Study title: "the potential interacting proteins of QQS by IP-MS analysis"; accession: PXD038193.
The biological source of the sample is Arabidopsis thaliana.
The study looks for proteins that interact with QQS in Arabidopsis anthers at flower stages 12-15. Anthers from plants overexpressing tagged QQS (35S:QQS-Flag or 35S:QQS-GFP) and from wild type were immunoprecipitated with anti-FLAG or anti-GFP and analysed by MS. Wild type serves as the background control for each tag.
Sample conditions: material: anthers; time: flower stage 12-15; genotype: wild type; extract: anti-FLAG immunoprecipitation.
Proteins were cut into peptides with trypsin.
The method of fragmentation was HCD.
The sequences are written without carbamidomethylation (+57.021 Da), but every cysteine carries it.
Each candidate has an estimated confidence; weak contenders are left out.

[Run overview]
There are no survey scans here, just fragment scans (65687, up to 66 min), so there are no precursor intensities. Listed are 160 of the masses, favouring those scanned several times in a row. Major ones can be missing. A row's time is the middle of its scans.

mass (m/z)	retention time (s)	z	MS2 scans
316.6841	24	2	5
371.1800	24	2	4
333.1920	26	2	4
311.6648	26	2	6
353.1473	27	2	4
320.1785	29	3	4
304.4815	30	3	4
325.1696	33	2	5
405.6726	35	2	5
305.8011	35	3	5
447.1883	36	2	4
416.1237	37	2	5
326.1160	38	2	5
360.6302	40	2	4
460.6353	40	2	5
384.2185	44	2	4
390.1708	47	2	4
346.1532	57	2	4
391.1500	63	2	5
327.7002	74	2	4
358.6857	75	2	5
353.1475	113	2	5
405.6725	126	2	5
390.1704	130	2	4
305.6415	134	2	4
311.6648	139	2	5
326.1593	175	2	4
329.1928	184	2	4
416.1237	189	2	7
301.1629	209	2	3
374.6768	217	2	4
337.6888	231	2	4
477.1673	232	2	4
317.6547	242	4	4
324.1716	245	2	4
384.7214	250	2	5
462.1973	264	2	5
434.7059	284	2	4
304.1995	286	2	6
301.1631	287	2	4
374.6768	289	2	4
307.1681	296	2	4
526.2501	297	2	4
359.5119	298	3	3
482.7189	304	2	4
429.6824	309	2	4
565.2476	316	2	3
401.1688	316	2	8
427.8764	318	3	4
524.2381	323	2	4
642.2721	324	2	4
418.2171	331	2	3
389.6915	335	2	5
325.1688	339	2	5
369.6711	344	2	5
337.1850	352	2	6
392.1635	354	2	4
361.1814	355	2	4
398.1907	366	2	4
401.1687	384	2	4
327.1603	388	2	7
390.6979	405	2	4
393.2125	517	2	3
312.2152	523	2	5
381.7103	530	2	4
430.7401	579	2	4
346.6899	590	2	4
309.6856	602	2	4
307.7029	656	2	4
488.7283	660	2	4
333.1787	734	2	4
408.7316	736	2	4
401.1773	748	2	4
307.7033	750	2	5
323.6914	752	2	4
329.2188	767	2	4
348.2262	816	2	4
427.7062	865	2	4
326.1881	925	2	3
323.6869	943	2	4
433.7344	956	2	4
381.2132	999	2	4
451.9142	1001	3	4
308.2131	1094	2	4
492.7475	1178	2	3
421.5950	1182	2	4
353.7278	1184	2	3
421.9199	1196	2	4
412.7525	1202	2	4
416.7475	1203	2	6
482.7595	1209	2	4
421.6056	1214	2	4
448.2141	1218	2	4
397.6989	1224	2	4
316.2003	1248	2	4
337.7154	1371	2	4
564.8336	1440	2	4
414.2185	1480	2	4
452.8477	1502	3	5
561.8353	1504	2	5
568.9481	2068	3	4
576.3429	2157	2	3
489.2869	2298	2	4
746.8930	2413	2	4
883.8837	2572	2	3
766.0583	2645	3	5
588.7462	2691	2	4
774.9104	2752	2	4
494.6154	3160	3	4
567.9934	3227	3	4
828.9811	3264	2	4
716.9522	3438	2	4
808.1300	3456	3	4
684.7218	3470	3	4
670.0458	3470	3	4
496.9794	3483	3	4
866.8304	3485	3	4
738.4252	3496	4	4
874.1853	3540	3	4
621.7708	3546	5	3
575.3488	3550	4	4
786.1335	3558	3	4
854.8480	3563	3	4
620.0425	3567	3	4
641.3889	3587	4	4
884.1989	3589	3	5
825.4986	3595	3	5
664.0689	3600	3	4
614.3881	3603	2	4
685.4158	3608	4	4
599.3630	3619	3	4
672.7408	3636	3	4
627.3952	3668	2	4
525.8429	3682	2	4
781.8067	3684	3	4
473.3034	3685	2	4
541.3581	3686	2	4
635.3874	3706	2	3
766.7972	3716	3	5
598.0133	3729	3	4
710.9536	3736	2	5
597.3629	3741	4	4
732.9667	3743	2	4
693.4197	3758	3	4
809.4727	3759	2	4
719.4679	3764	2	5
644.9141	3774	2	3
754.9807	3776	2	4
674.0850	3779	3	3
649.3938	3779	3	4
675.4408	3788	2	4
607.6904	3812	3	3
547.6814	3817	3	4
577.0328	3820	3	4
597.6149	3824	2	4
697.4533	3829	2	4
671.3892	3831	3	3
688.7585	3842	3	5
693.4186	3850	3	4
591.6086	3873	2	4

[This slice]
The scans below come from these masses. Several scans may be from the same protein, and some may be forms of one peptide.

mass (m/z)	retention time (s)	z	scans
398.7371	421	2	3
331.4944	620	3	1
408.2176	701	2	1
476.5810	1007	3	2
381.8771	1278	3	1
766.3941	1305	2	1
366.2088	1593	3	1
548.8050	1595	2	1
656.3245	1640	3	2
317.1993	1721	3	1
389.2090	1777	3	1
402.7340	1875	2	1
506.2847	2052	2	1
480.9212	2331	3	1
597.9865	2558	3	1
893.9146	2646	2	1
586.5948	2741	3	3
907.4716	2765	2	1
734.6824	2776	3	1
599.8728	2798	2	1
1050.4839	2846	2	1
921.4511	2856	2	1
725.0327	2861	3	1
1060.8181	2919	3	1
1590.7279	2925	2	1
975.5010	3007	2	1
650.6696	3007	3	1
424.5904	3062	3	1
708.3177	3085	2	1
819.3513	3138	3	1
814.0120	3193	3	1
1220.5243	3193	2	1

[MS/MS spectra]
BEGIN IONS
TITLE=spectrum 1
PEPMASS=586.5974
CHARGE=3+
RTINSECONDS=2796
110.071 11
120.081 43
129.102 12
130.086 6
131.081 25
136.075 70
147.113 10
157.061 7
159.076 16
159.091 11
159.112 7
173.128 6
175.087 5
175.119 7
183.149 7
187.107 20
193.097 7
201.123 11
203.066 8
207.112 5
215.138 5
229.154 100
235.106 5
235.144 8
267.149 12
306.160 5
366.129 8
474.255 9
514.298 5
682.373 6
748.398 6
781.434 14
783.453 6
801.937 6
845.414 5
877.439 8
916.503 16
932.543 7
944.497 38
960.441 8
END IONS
Peak assignments:
110.071	H immonium
120.081	F immonium
129.102	y1-H2O
130.086	y1-NH3
136.075	Y immonium
147.113	y1
159.091	W immonium
203.066	b2
306.160	y5++
366.129	b3
474.255	y4
845.414	y7
960.441	y8
Best match: SDYVFWDSFHPTEK (0.99)
Protein: GDSL esterase/lipase EXL1 (EXL1, Q94CH8)

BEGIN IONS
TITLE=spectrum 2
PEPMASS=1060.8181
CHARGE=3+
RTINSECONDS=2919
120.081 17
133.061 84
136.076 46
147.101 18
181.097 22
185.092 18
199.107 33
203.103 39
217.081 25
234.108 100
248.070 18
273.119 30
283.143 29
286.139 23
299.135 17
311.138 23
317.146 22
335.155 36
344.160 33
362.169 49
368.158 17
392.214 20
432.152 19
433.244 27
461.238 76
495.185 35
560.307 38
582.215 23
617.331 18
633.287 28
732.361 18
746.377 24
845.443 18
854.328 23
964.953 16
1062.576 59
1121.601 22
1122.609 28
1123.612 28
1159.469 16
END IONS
Peak assignments:
133.061	y1
136.076	Y immonium
217.081	y2-NH3
234.108	y2
273.119	internal SNA
286.139	b3
317.146	y3-H2O
335.155	y3
344.160	internal PTY-H2O
362.169	internal PTY
461.238	internal PTYV
495.185	y4
560.307	internal PTYVV
582.215	y5
617.331	internal PTYVVG
746.377	b7
845.443	b8
854.328	y8
Best match: GDIPTYVVGVNADAYSHDEPIISNASCTTN (0.90)
Protein: Glyceraldehyde-3-phosphate dehydrogenase GAPA1, chloroplastic (GAPA1, P25856)

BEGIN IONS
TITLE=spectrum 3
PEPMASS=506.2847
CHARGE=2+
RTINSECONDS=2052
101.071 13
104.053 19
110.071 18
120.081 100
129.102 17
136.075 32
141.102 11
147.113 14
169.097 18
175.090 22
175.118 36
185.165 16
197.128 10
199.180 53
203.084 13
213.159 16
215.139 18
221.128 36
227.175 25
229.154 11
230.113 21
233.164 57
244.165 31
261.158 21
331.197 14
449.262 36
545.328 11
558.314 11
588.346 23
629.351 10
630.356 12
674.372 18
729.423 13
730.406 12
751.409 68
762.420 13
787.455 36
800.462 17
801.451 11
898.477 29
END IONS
Peak assignments:
120.081	F immonium
136.075	Y immonium
175.118	y1
233.164	a2
261.158	b2
588.346	y5
751.409	y6
898.477	y7
Best match: IFYNLSVR (0.98)
Protein: Protein TIC 56, chloroplastic (TIC56, Q7Y1W1)

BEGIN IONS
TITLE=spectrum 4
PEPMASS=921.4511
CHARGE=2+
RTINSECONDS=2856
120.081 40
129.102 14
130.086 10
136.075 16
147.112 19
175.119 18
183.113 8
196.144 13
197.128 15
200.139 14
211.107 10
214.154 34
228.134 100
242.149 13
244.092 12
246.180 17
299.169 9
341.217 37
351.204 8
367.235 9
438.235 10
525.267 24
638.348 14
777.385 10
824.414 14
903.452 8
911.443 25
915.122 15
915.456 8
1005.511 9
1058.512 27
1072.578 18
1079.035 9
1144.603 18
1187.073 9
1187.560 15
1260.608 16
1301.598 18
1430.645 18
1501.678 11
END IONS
Peak assignments:
120.081	F immonium
129.102	y1-H2O
130.086	y1-NH3
147.112	y1
200.139	a2
211.107	b2-NH3
228.134	b2
244.092	internal EN
299.169	internal NLA
341.217	b3
351.204	y3
438.235	y4
525.267	y5
638.348	y6
824.414	y8
911.443	y9
1058.512	y10
1187.560	y11
1301.598	y12
1430.645	y13
1501.678	y14
Best match: LNLAENEFSGEISSGFK (0.99)
Protein: Probable inactive receptor kinase RLK902 (RLK902, Q9LVI6)

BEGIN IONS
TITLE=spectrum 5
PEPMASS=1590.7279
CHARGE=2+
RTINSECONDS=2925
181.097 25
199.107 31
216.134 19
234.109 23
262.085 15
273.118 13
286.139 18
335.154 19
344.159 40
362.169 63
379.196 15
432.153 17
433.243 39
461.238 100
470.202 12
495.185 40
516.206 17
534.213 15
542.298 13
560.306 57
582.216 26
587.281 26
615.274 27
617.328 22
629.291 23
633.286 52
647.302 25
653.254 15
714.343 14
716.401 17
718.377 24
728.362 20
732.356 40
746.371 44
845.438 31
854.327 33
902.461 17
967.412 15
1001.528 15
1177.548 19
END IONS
The same neutral mass as scan 2, in a different charge state and at about the same time. The peaks in common include scan 2's b3, b7, b8, y2, y3, y4, y5 and y8.
Peak assignments:
234.109	y2
273.118	internal SNA
286.139	b3
335.154	y3
344.159	internal PTY-H2O
362.169	internal PTY
461.238	internal PTYV
495.185	y4
560.306	internal PTYVV
582.216	y5
617.328	internal PTYVVG
629.291	b6-H2O
647.302	b6
653.254	y6
718.377	a7
728.362	b7-H2O
746.371	b7
845.438	b8
854.327	y8
902.461	b9
967.412	y9
1001.528	b10
1177.548	y11
Best match: GDIPTYVVGVNADAYSHDEPIISNASCTTN (0.90)
Protein: Glyceraldehyde-3-phosphate dehydrogenase GAPA1, chloroplastic (GAPA1, P25856)

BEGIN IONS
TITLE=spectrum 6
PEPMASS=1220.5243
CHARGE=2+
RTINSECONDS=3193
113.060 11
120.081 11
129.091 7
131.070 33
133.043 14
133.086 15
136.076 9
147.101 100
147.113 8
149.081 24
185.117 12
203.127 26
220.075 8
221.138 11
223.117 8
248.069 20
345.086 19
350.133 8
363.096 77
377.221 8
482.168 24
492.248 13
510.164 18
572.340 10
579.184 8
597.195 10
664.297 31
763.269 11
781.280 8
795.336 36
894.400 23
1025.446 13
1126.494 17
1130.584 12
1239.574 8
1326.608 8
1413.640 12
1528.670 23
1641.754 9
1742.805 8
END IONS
Peak assignments:
120.081	F immonium
133.043	a1
147.113	y1
220.075	a2
248.069	b2
345.086	b3-H2O
350.133	internal SDF
363.096	b3
377.221	y3
482.168	a4
492.248	y4
510.164	b4
579.184	b5-H2O
597.195	b5
664.297	y6
781.280	b7-H2O
795.336	y7
894.400	y8
1025.446	y9
1126.494	y10
1239.574	y11
1326.608	y12
1413.640	y13
1528.670	y14
1641.754	y15
1742.805	y16
Best match: CSDFSTTIDSSLTMVMGDDMVK (0.99)
Protein: Glyceraldehyde-3-phosphate dehydrogenase GAPA1, chloroplastic (GAPA1, P25856)

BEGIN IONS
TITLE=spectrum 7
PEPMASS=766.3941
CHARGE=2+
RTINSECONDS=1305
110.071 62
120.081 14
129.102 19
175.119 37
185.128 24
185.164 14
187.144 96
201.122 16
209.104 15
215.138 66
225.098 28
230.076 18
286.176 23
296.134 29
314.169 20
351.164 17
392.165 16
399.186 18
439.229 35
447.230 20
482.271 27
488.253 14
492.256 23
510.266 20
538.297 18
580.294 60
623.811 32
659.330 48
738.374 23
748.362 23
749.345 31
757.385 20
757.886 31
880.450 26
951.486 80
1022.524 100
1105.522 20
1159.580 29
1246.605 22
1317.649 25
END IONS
Peak assignments:
110.071	H immonium
175.119	y1
185.128	internal IA
187.144	a2
209.104	internal HA
215.138	b2
225.098	internal SH
230.076	internal DN
286.176	b3
296.134	internal ASH
439.229	y3
482.271	a5
492.256	b5-H2O
510.266	b5
538.297	y4
580.294	y10++
623.811	y11++
659.330	y12++
757.385	prec-H2O++
757.886	prec-NH3++
880.450	y7
951.486	y8
1022.524	y9
1159.580	y10
1246.605	y11
1317.649	y12
Best match: TIASHAADNLVYTR (0.99)
Protein: Nodulin/glutamine synthase-like protein (NODGS, F4J9A0)

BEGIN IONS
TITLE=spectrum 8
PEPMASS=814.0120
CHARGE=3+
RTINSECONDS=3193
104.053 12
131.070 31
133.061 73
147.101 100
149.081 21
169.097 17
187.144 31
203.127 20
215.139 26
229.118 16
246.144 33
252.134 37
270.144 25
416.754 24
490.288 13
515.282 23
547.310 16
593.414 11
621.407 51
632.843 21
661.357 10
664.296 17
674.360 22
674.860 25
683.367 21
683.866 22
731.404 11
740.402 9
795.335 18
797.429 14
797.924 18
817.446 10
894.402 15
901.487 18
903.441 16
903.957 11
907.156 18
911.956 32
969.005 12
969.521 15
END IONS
The same neutral mass as scan 6, at another charge and at about the same time. Recurring here: that scan's y6, y7 and y8.
Peak assignments:
104.053	M immonium
664.296	y6
795.335	y7
894.402	y8
Best match: CSDFSTTIDSSLTMVMGDDMVK (0.60)
Protein: Glyceraldehyde-3-phosphate dehydrogenase GAPA1, chloroplastic (GAPA1, P25856), if the peptide is right

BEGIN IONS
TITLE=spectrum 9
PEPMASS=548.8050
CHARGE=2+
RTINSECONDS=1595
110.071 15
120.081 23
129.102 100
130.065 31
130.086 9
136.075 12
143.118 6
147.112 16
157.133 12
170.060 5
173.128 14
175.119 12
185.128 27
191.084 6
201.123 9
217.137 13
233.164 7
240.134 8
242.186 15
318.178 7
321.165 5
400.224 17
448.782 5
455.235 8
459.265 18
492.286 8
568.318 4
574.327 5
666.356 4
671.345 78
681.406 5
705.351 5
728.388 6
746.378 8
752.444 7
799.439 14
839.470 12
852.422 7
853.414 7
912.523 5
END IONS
Peak assignments:
110.071	H immonium
129.102	y1-H2O
130.086	y1-NH3
147.112	y1
240.134	b3-H2O
318.178	y3
455.235	y4
568.318	y5
681.406	y6
752.444	y7
839.470	y8
Best match: GSLSALLHGNK (0.60); alternatively GSLSAILHGNK (0.30)
Protein: Probable inactive receptor kinase RLK902 (RLK902, Q9LVI6) (or a close relative)

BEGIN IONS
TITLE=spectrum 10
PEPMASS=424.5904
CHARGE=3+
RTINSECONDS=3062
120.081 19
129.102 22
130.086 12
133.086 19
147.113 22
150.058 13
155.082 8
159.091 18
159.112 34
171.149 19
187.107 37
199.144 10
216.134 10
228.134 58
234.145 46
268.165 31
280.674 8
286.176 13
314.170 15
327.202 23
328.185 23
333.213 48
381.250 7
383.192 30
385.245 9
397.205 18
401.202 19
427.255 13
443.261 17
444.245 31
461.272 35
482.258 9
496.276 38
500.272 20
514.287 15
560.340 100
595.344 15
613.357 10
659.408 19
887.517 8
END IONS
Peak assignments:
129.102	y1-H2O
130.086	y1-NH3
147.113	y1
159.112	a2
171.149	internal VV-CO
187.107	b2
199.144	internal VV
216.134	y2-H2O
228.134	internal VQ
234.145	y2
268.165	b3-H2O
280.674	y5++
286.176	b3
314.170	internal VVD
327.202	internal VVQ
328.185	internal VDL
333.213	y3
385.245	b4
401.202	internal SVVD
427.255	internal VVDL
443.261	y4-H2O
444.245	y4-NH3
461.272	y4
482.258	b5-H2O
500.272	b5
560.340	y5
595.344	b6-H2O
613.357	b6
659.408	y6
887.517	y8
Best match: VSVVDLVVQVSK (0.99)
Protein: Glyceraldehyde-3-phosphate dehydrogenase GAPA1, chloroplastic (GAPA1, P25856) (or a close relative)

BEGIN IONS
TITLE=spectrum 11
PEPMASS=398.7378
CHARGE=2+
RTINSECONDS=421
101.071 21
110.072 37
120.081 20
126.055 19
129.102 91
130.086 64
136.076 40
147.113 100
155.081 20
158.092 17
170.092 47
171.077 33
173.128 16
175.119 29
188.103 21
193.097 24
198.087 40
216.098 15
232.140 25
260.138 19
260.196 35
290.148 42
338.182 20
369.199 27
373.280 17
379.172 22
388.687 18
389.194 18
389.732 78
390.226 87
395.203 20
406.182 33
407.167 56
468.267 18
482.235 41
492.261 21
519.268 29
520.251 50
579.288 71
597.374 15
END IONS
Peak assignments:
101.071	a1
110.072	H immonium
129.102	y1-H2O
130.086	y1-NH3
147.113	y1
260.138	b5-H2O++
260.196	y2
338.182	internal SHL
373.280	y3
389.732	prec-H2O++
390.226	prec-NH3++
406.182	b4-H2O
407.167	b4-NH3
519.268	b5-H2O
520.251	b5-NH3
597.374	y5
Best match: QASHLLK (0.99)
Protein: Glyceraldehyde-3-phosphate dehydrogenase GAPA1, chloroplastic (GAPA1, P25856) (or a close relative)

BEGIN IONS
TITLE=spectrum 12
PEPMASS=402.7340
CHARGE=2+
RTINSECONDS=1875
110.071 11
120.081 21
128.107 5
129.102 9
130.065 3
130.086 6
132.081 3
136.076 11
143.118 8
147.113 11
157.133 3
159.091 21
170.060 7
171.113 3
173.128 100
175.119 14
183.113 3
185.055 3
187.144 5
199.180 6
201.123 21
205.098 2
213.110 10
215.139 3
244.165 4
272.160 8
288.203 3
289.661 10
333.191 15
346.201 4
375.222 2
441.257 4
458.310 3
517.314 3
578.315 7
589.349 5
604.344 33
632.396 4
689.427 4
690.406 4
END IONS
Peak assignments: nothing assigned
Best match: no peptide assigned

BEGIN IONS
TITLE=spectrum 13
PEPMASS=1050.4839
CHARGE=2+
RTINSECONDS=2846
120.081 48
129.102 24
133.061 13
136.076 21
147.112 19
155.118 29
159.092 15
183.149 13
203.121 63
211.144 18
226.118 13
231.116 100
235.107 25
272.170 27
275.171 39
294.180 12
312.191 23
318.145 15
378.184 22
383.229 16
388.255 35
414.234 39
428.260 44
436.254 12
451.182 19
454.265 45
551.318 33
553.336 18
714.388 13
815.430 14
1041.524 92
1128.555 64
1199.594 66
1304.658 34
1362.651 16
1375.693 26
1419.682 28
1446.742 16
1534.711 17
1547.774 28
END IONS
Peak assignments:
120.081	F immonium
129.102	y1-H2O
136.076	Y immonium
147.112	y1
203.121	a2
231.116	b2
235.107	internal FS
275.171	y3
378.184	b3
388.255	y4
451.182	internal FSTD
551.318	y5
714.388	y6
815.430	y7
1041.524	y9
1128.555	y10
1199.594	y11
1362.651	y12
1419.682	y13
1534.711	y14
Best match: VMFSTDGYASPETYYLGAK (0.99)
Protein: Nodulin/glutamine synthase-like protein (NODGS, F4J9A0)

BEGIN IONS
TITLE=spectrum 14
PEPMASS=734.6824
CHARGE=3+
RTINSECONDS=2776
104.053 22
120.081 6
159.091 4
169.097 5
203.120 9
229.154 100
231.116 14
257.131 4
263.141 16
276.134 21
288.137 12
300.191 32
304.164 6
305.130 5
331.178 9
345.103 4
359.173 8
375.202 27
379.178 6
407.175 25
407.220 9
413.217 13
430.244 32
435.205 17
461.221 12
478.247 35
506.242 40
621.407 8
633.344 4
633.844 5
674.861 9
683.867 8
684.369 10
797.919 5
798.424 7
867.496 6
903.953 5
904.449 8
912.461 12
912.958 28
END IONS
Peak assignments: nothing assigned
Best match: unknown

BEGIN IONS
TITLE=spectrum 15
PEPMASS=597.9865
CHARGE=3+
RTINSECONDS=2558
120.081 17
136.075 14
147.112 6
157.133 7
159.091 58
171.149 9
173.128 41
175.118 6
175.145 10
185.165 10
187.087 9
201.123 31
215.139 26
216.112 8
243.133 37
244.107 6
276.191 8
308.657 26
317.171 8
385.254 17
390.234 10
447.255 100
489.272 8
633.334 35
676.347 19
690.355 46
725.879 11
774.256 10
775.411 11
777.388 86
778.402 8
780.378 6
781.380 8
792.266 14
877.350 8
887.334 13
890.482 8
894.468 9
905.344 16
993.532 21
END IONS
Peak assignments:
175.118	y1
215.139	a2
243.133	b2
385.254	y3
489.272	y8++
676.347	y12++
725.879	y13++
775.411	y14++
Best match: IEVVGAMDHENLVPLR (0.90)
Protein: Probable inactive receptor kinase RLK902 (RLK902, Q9LVI6)

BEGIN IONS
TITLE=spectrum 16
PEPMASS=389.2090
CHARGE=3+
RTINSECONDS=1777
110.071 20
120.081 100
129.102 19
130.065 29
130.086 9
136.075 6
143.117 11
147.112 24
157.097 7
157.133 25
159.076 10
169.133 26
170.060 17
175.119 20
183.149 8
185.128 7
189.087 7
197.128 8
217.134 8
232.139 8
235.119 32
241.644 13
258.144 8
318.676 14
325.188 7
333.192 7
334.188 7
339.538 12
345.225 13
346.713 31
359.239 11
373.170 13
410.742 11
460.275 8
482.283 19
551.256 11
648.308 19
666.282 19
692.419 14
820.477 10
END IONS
Peak assignments:
110.071	H immonium
120.081	F immonium
157.133	a2
175.119	y1
185.128	b2
232.139	y2
334.188	internal PHV
551.256	y5
648.308	y6
Best match: AIPHVPGFDGR (0.75)
Protein: Protein TIC 56, chloroplastic (TIC56, Q7Y1W1), if the peptide is right

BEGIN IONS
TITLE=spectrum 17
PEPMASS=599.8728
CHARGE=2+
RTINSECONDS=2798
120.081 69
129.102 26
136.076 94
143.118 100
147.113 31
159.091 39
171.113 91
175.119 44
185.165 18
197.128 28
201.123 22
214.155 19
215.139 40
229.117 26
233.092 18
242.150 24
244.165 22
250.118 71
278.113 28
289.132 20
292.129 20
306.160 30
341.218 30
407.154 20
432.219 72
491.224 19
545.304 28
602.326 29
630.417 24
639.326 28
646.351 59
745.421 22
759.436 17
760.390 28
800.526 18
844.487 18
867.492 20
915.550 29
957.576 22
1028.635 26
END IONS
Peak assignments:
129.102	y1-H2O
143.118	a2
147.113	y1
171.113	b2
630.417	y6
800.526	y8
915.550	y9
1028.635	y10
Best match: AVLDAVTLVAVK (0.90)
Protein: Probable inactive receptor kinase RLK902 (RLK902, Q9LVI6)

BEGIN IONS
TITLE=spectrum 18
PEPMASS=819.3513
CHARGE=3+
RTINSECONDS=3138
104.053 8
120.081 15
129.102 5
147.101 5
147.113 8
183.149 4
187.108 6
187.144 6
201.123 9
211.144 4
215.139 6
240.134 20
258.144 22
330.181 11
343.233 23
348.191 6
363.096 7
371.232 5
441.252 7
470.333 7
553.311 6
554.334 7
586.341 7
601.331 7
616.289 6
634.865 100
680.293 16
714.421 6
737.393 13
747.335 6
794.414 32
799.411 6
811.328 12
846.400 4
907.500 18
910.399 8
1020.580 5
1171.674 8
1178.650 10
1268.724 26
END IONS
Against scan 6, the neutral mass is about 16.00 Da heavier. Shared peaks include scan 6's b3 and y1. Moved by the same mass: scan 6's y6 to 680.293, y7 to 811.328, y8 to 910.399.
Peak assignments:
104.053	M immonium
120.081	F immonium
129.102	y1-H2O
147.113	y1
363.096	b3
616.289	y6-CH4SO
680.293	y6
747.335	y7-CH4SO
811.328	y7
846.400	y8-CH4SO
910.399	y8
Best match: CSDFSTTIDSSLTMVMGDDM[Oxidation]VK (0.60)
Protein: Glyceraldehyde-3-phosphate dehydrogenase GAPA1, chloroplastic (GAPA1, P25856), if the peptide is right
Likely interfering peptide: LSGLPPETVFQPLLK, 2+, precursor 819.98. Ions: b2 201.123, b3 258.144, y4 470.333, y10 1171.674, y11 1268.724

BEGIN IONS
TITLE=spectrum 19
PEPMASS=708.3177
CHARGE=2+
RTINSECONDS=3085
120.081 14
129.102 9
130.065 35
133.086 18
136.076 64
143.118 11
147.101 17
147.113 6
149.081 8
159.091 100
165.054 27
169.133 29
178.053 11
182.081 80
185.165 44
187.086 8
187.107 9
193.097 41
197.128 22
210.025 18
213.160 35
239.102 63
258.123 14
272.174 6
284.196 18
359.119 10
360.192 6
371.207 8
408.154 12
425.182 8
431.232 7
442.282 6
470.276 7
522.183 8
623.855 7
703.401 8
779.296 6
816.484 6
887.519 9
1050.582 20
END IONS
Peak assignments:
136.076	Y immonium
159.091	W immonium
182.081	y1
185.165	a2
213.160	b2
239.102	y2
258.123	internal AW
284.196	b3
359.119	internal DNE
371.207	internal IAW
425.182	y3
442.282	a4
470.276	b4
522.183	internal YDNE
Best match: VIAWYDNEWGY (0.99)
Protein: Glyceraldehyde-3-phosphate dehydrogenase GAPA1, chloroplastic (GAPA1, P25856) (or a close relative)

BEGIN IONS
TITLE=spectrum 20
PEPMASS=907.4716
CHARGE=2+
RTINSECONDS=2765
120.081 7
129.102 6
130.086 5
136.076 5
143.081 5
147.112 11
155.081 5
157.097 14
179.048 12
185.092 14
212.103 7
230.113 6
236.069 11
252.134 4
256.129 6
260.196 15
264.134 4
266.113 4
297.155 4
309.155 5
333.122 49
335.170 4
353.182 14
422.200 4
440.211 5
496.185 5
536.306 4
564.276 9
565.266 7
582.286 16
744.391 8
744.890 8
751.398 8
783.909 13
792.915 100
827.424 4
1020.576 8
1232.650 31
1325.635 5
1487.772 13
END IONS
Peak assignments:
120.081	F immonium
129.102	y1-H2O
130.086	y1-NH3
143.081	b2
147.112	y1
155.081	internal PG
157.097	internal SP-CO
185.092	internal SP
212.103	b3-H2O
230.113	b3
252.134	internal PPG
256.129	internal ASP
260.196	y2
309.155	b4-H2O
353.182	internal ASPP
536.306	y4
564.276	b7-H2O
582.286	b7
744.391	y14++
744.890	y14++ iso1
751.398	y6
783.909	y15-H2O++
792.915	y15++
827.424	y16-H2O++
1020.576	y9
1232.650	y11
1487.772	y14
Best match: AASPPGTPDGLVTNFEIK (0.99)
Protein: Nodulin/glutamine synthase-like protein (NODGS, F4J9A0)

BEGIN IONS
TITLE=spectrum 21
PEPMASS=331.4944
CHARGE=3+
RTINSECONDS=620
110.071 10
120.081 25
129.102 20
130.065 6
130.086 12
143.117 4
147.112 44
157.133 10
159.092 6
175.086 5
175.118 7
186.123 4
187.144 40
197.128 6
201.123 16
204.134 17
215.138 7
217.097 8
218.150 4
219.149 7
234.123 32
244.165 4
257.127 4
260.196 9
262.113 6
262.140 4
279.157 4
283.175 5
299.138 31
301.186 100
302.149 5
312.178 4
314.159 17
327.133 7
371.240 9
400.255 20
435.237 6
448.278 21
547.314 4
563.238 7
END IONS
Peak assignments:
110.071	H immonium
159.092	W immonium
175.118	y1
312.178	y2
314.159	y4++
Best match: HDIEWHR (0.60)
Protein: Nodulin/glutamine synthase-like protein (NODGS, F4J9A0), if the peptide is right

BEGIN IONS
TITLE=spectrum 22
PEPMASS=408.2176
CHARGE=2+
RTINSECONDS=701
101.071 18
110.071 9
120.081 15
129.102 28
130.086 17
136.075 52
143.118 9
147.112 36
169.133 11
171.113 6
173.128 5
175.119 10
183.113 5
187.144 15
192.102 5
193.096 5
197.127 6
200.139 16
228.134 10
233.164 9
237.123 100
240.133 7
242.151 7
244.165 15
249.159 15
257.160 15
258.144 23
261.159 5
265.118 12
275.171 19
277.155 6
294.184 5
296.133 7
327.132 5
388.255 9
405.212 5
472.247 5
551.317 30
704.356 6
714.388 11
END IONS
Relative to scan 13, this peptide measures about 1284.53 Da lighter. Recurring here: that scan's y1, y3, y4 and y5.
Peak assignments:
129.102	y1-H2O
130.086	y1-NH3
136.075	Y immonium
143.118	internal LG-CO
147.112	y1
171.113	internal LG
200.139	y2-H2O
237.123	a2
242.151	internal LGA
249.159	internal YL-CO
257.160	y3-H2O
258.144	y3-NH3
265.118	b2
275.171	y3
277.155	internal YL
327.132	internal YY
388.255	y4
405.212	internal YLGA
551.317	y5
Best match: TYYLGAK (0.99)
Protein: Nodulin/glutamine synthase-like protein (NODGS, F4J9A0)

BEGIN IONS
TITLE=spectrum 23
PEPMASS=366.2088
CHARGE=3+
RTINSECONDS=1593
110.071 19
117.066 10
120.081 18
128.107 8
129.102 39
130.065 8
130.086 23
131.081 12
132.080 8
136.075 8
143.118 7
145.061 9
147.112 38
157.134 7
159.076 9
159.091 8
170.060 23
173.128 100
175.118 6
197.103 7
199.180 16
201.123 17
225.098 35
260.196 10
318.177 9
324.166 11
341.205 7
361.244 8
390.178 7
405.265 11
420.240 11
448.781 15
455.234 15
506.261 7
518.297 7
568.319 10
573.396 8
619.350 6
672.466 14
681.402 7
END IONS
Peak assignments:
110.071	H immonium
117.066	a2
129.102	y1-H2O
130.086	y1-NH3
131.081	y2++
145.061	b2
147.112	y1
318.177	y3
341.205	y6++
420.240	y8++
455.234	y4
568.319	y5
681.402	y6
Best match: GSLSALLHGNK (0.65); alternatively GSLSAILHGNK (0.35)
Protein: Probable inactive receptor kinase RLK902 (RLK902, Q9LVI6) (or a close relative)

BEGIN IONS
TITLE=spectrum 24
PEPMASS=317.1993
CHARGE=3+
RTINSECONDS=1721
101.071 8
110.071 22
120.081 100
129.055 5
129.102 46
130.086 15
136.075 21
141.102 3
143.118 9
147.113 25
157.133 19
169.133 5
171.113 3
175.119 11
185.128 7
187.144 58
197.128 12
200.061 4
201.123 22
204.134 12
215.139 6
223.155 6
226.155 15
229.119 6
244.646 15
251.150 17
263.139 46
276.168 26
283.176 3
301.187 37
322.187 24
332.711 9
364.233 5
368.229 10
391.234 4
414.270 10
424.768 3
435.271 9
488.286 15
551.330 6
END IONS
Peak assignments:
110.071	H immonium
129.102	y1-H2O
130.086	y1-NH3
147.113	y1
187.144	a2
197.128	b2-H2O
204.134	y2
215.139	b2
276.168	y5++
283.176	y3-H2O
301.187	y3
322.187	internal ALH
332.711	y6++
364.233	internal LHL
368.229	y7++
414.270	y4
424.768	y8++
435.271	internal LALH
551.330	y5
Best match: TLALHLPGK (0.99)
Protein: hypothetical protein (AT9943_LOCUS10383, A0A7G2EN58)

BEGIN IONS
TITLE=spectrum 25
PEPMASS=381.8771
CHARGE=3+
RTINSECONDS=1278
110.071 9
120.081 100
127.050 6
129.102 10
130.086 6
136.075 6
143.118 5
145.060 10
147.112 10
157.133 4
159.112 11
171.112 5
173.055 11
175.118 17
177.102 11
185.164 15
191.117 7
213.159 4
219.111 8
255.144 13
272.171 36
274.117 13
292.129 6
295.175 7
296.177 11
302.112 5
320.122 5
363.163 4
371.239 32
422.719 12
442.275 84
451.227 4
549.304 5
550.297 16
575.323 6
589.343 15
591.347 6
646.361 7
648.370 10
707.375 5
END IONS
Peak assignments:
110.071	H immonium
129.102	y1-H2O
130.086	y1-NH3
147.112	y1
422.719	y8++
707.375	y7
Best match: LSVHGMVSSVK (0.90)
Protein: Nodulin/glutamine synthase-like protein (NODGS, F4J9A0)

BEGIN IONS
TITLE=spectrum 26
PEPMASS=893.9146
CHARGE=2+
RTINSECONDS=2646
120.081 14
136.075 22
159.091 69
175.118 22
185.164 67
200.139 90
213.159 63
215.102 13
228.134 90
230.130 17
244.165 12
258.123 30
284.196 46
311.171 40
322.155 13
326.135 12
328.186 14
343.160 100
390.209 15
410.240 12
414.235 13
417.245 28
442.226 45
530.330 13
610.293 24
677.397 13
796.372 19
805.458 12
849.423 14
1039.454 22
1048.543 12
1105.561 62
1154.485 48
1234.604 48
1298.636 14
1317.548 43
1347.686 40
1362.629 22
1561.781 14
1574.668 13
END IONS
Against scan 19, this peptide measures about 371.19 Da heavier. Recurring here: that scan's b2 and b3. Shifted by that mass: that scan's y2 to 610.293 (y5 here), y3 to 796.372 (y6 here).
Peak assignments:
136.075	Y immonium
159.091	W immonium
175.118	y1
185.164	a2
213.159	b2
284.196	b3
390.209	y3
610.293	y5
796.372	y6
1039.454	y8
1154.485	y9
1317.548	y10
1574.668	y12
Best match: VIAWYDNEWGYSQR (0.99)
Protein: Glyceraldehyde-3-phosphate dehydrogenase GAPA1, chloroplastic (GAPA1, P25856) (or a close relative)

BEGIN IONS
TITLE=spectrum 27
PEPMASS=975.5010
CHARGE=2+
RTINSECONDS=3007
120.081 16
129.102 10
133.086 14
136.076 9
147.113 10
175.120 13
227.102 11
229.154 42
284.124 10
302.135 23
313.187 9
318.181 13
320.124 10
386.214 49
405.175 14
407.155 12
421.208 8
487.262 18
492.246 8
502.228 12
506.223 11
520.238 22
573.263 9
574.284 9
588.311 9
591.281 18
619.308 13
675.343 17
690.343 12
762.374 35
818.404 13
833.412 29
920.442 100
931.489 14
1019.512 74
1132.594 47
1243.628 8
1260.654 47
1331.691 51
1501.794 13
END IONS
Peak assignments:
120.081	F immonium
175.120	y1
284.124	b3-H2O
302.135	b3
313.187	internal LAQ
318.181	internal FGL
320.124	internal DFG
386.214	y3
407.155	internal SDFG
487.262	y4
506.223	b5
588.311	y5
619.308	b6
675.343	y6
690.343	b7
762.374	y7
818.404	b8
833.412	y8
920.442	y9
931.489	b9
1019.512	y10
1132.594	y11
1243.628	y12-NH3
1260.654	y12
1331.691	y13
1501.794	y15
Best match: VSDFGLAQLVSASSTTPNR (0.99)
Protein: Probable inactive receptor kinase RLK902 (RLK902, Q9LVI6)

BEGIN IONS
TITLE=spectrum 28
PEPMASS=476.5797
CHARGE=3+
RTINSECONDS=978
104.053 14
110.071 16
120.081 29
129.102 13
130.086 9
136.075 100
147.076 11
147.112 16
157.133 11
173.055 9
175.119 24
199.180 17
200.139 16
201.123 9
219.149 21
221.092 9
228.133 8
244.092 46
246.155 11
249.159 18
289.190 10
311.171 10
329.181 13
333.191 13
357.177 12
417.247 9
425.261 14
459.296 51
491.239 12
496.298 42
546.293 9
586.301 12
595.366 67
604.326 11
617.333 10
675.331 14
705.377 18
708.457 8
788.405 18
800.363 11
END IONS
Peak assignments:
110.071	H immonium
147.076	a2
175.119	y1
246.155	y2
800.363	y7
Best match: SSNILLTNSHDAR (0.70); alternatively GSDHRRATNVSAR selected as M+1 (0.10)
Protein: Probable inactive receptor kinase RLK902 (RLK902, Q9LVI6), if the peptide is right
Likely interfering peptide: GDAIVALHR, 2+, precursor 476.27. Ions: b2 173.055, b3 244.092, b4 357.177, y3 425.261, y4 496.298, y5 595.366, y6 708.457

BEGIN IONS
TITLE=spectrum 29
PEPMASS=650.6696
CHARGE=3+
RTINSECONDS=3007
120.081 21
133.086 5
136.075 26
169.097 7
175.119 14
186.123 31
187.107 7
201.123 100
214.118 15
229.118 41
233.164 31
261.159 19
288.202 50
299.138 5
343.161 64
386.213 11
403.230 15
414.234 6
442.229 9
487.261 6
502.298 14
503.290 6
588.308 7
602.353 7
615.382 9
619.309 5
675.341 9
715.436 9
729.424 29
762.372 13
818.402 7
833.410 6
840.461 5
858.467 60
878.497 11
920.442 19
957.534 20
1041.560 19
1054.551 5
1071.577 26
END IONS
The same neutral mass as scan 27, in a different charge state and at about the same time. Shared peaks include scan 27's y1, y3, y4, y5, y6, y7, y8 and y9.
Peak assignments:
120.081	F immonium
169.097	b2-H2O
175.119	y1
187.107	b2
386.213	y3
487.261	y4
588.308	y5
619.309	b6
675.341	y6
762.372	y7
818.402	b8
833.410	y8
920.442	y9
Best match: VSDFGLAQLVSASSTTPNR (0.99)
Protein: Probable inactive receptor kinase RLK902 (RLK902, Q9LVI6)

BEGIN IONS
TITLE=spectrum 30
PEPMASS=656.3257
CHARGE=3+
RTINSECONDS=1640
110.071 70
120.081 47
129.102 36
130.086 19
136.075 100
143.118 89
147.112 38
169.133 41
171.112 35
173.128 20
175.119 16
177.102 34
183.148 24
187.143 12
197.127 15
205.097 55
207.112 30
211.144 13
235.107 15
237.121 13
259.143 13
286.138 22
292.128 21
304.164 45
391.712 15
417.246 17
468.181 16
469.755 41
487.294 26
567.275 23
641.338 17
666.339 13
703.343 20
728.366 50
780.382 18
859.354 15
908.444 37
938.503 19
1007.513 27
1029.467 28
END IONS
Peak assignments:
110.071	H immonium
129.102	y1-H2O
130.086	y1-NH3
136.075	Y immonium
143.118	a2
147.112	y1
171.112	b2
183.148	internal PL-CO
211.144	internal PL
286.138	b3
417.246	y4
468.181	internal HSQD
469.755	y9++
641.338	y6
703.343	y13++
728.366	y7
938.503	y9
1029.467	b9
Best match: GLDYLHSQDPLSSHGNVK (0.90)
Protein: Probable inactive receptor kinase RLK902 (RLK902, Q9LVI6)
Likely interfering peptide: GFVVNQVGYAEK, 2+, precursor 655.84. Ions: b2 205.097, b3 304.164, y5 567.275, y8 908.444, y9 1007.513

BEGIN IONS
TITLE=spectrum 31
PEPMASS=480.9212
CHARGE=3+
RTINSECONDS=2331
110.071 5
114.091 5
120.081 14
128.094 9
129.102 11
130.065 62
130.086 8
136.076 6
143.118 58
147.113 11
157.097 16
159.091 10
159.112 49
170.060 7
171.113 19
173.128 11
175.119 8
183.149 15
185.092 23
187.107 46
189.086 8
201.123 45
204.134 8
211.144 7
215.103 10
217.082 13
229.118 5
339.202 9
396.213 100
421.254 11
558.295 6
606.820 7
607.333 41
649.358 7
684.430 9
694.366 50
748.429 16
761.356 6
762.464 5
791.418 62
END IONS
Peak assignments:
110.071	H immonium
120.081	F immonium
129.102	y1-H2O
130.086	y1-NH3
147.113	y1
201.123	a2
229.118	b2
558.295	y10++
606.820	y11++
761.356	y7
Best match: DLPLQIHTGFGDK (0.90)
Protein: Nodulin/glutamine synthase-like protein (NODGS, F4J9A0)

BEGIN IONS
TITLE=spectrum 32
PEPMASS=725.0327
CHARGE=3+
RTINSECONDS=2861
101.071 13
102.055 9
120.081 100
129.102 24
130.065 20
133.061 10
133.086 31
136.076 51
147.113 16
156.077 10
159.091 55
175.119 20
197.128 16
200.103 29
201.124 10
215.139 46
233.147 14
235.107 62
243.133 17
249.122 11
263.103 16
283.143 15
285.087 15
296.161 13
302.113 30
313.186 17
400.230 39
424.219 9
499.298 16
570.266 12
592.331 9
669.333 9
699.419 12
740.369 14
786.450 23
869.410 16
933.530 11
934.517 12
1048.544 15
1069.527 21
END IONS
Peak assignments:
101.071	Q immonium
102.055	a1
136.076	Y immonium
175.119	y1
215.139	a2
243.133	b2
296.161	b3-H2O
313.186	internal IAQ
424.219	b4-H2O
570.266	y4
669.333	y5
740.369	y6
869.410	y7
1069.527	y9
Best match: EIAQLYGTEVSLEAVEEHR (0.90)
Protein: Nodulin/glutamine synthase-like protein (NODGS, F4J9A0)

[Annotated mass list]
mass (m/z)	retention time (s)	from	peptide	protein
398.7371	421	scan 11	QASHLLK	GAPA1 (or a close relative)
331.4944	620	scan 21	HDIEWHR (uncertain)	NODGS, if the peptide is right
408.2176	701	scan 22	TYYLGAK	NODGS
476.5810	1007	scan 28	SSNILLTNSHDAR (uncertain)	RLK902, if the peptide is right
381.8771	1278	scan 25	LSVHGMVSSVK	NODGS
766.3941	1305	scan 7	TIASHAADNLVYTR	NODGS
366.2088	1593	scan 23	GSLSALLHGNK (I or L uncertain)	RLK902 (or a close relative)
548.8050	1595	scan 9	GSLSALLHGNK (I or L uncertain)	RLK902 (or a close relative)
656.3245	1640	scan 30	GLDYLHSQDPLSSHGNVK	RLK902
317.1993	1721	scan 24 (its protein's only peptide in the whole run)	TLALHLPGK	hypothetical protein (A0A7G2EN58) (rests on one peptide)
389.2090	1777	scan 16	AIPHVPGFDGR (uncertain)	TIC56, if the peptide is right
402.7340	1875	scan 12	unknown	-
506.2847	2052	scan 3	IFYNLSVR	TIC56
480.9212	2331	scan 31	DLPLQIHTGFGDK	NODGS
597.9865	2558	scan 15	IEVVGAMDHENLVPLR	RLK902
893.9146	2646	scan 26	VIAWYDNEWGYSQR	GAPA1 (or a close relative)
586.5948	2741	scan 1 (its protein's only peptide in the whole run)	SDYVFWDSFHPTEK	EXL1 (rests on one peptide)
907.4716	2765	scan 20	AASPPGTPDGLVTNFEIK	NODGS
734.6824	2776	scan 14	unknown	-
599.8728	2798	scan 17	AVLDAVTLVAVK	RLK902
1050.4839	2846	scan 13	VMFSTDGYASPETYYLGAK	NODGS
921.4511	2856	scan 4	LNLAENEFSGEISSGFK	RLK902
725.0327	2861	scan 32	EIAQLYGTEVSLEAVEEHR	NODGS
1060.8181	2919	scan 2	GDIPTYVVGVNADAYSHDEPIISNASCTTN	GAPA1
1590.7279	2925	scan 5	GDIPTYVVGVNADAYSHDEPIISNASCTTN	GAPA1
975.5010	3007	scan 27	VSDFGLAQLVSASSTTPNR	RLK902
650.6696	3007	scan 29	VSDFGLAQLVSASSTTPNR	RLK902
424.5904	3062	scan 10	VSVVDLVVQVSK	GAPA1 (or a close relative)
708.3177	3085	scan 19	VIAWYDNEWGY	GAPA1 (or a close relative)
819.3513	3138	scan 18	CSDFSTTIDSSLTMVMGDDM[Oxidation]VK (uncertain)	GAPA1, if the peptide is right
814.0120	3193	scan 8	CSDFSTTIDSSLTMVMGDDMVK (uncertain)	GAPA1, if the peptide is right
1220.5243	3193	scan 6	CSDFSTTIDSSLTMVMGDDMVK	GAPA1

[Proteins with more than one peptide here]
- Scans 2, 5, 6, 10, 11, 19 and 26: 6 peptides of Glyceraldehyde-3-phosphate dehydrogenase GAPA1, chloroplastic (GAPA1, P25856). These scans cover residues 101-107, 187-216, 300-311 and 348-383 of its 396 residues. 4 of the peptides could also come from a close relative. Scans 8 and 18 may belong here too.
- Scans 4, 9, 15, 17, 23, 27, 29 and 30: 6 peptides of Probable inactive receptor kinase RLK902 (RLK902, Q9LVI6). These scans cover residues 148-164, 382-393, 409-424, 443-453, 475-492 and 506-524 of its 647 residues. 1 of the peptides could also come from a close relative. Scan 28 may belong here too.
- Scans 7, 13, 20, 22, 25, 31 and 32: 7 peptides of Nodulin/glutamine synthase-like protein (NODGS, F4J9A0). These scans cover residues 59-77, 237-249, 309-319, 330-348, 612-625 and 734-751 of its 852 residues. Scan 21 may belong here too.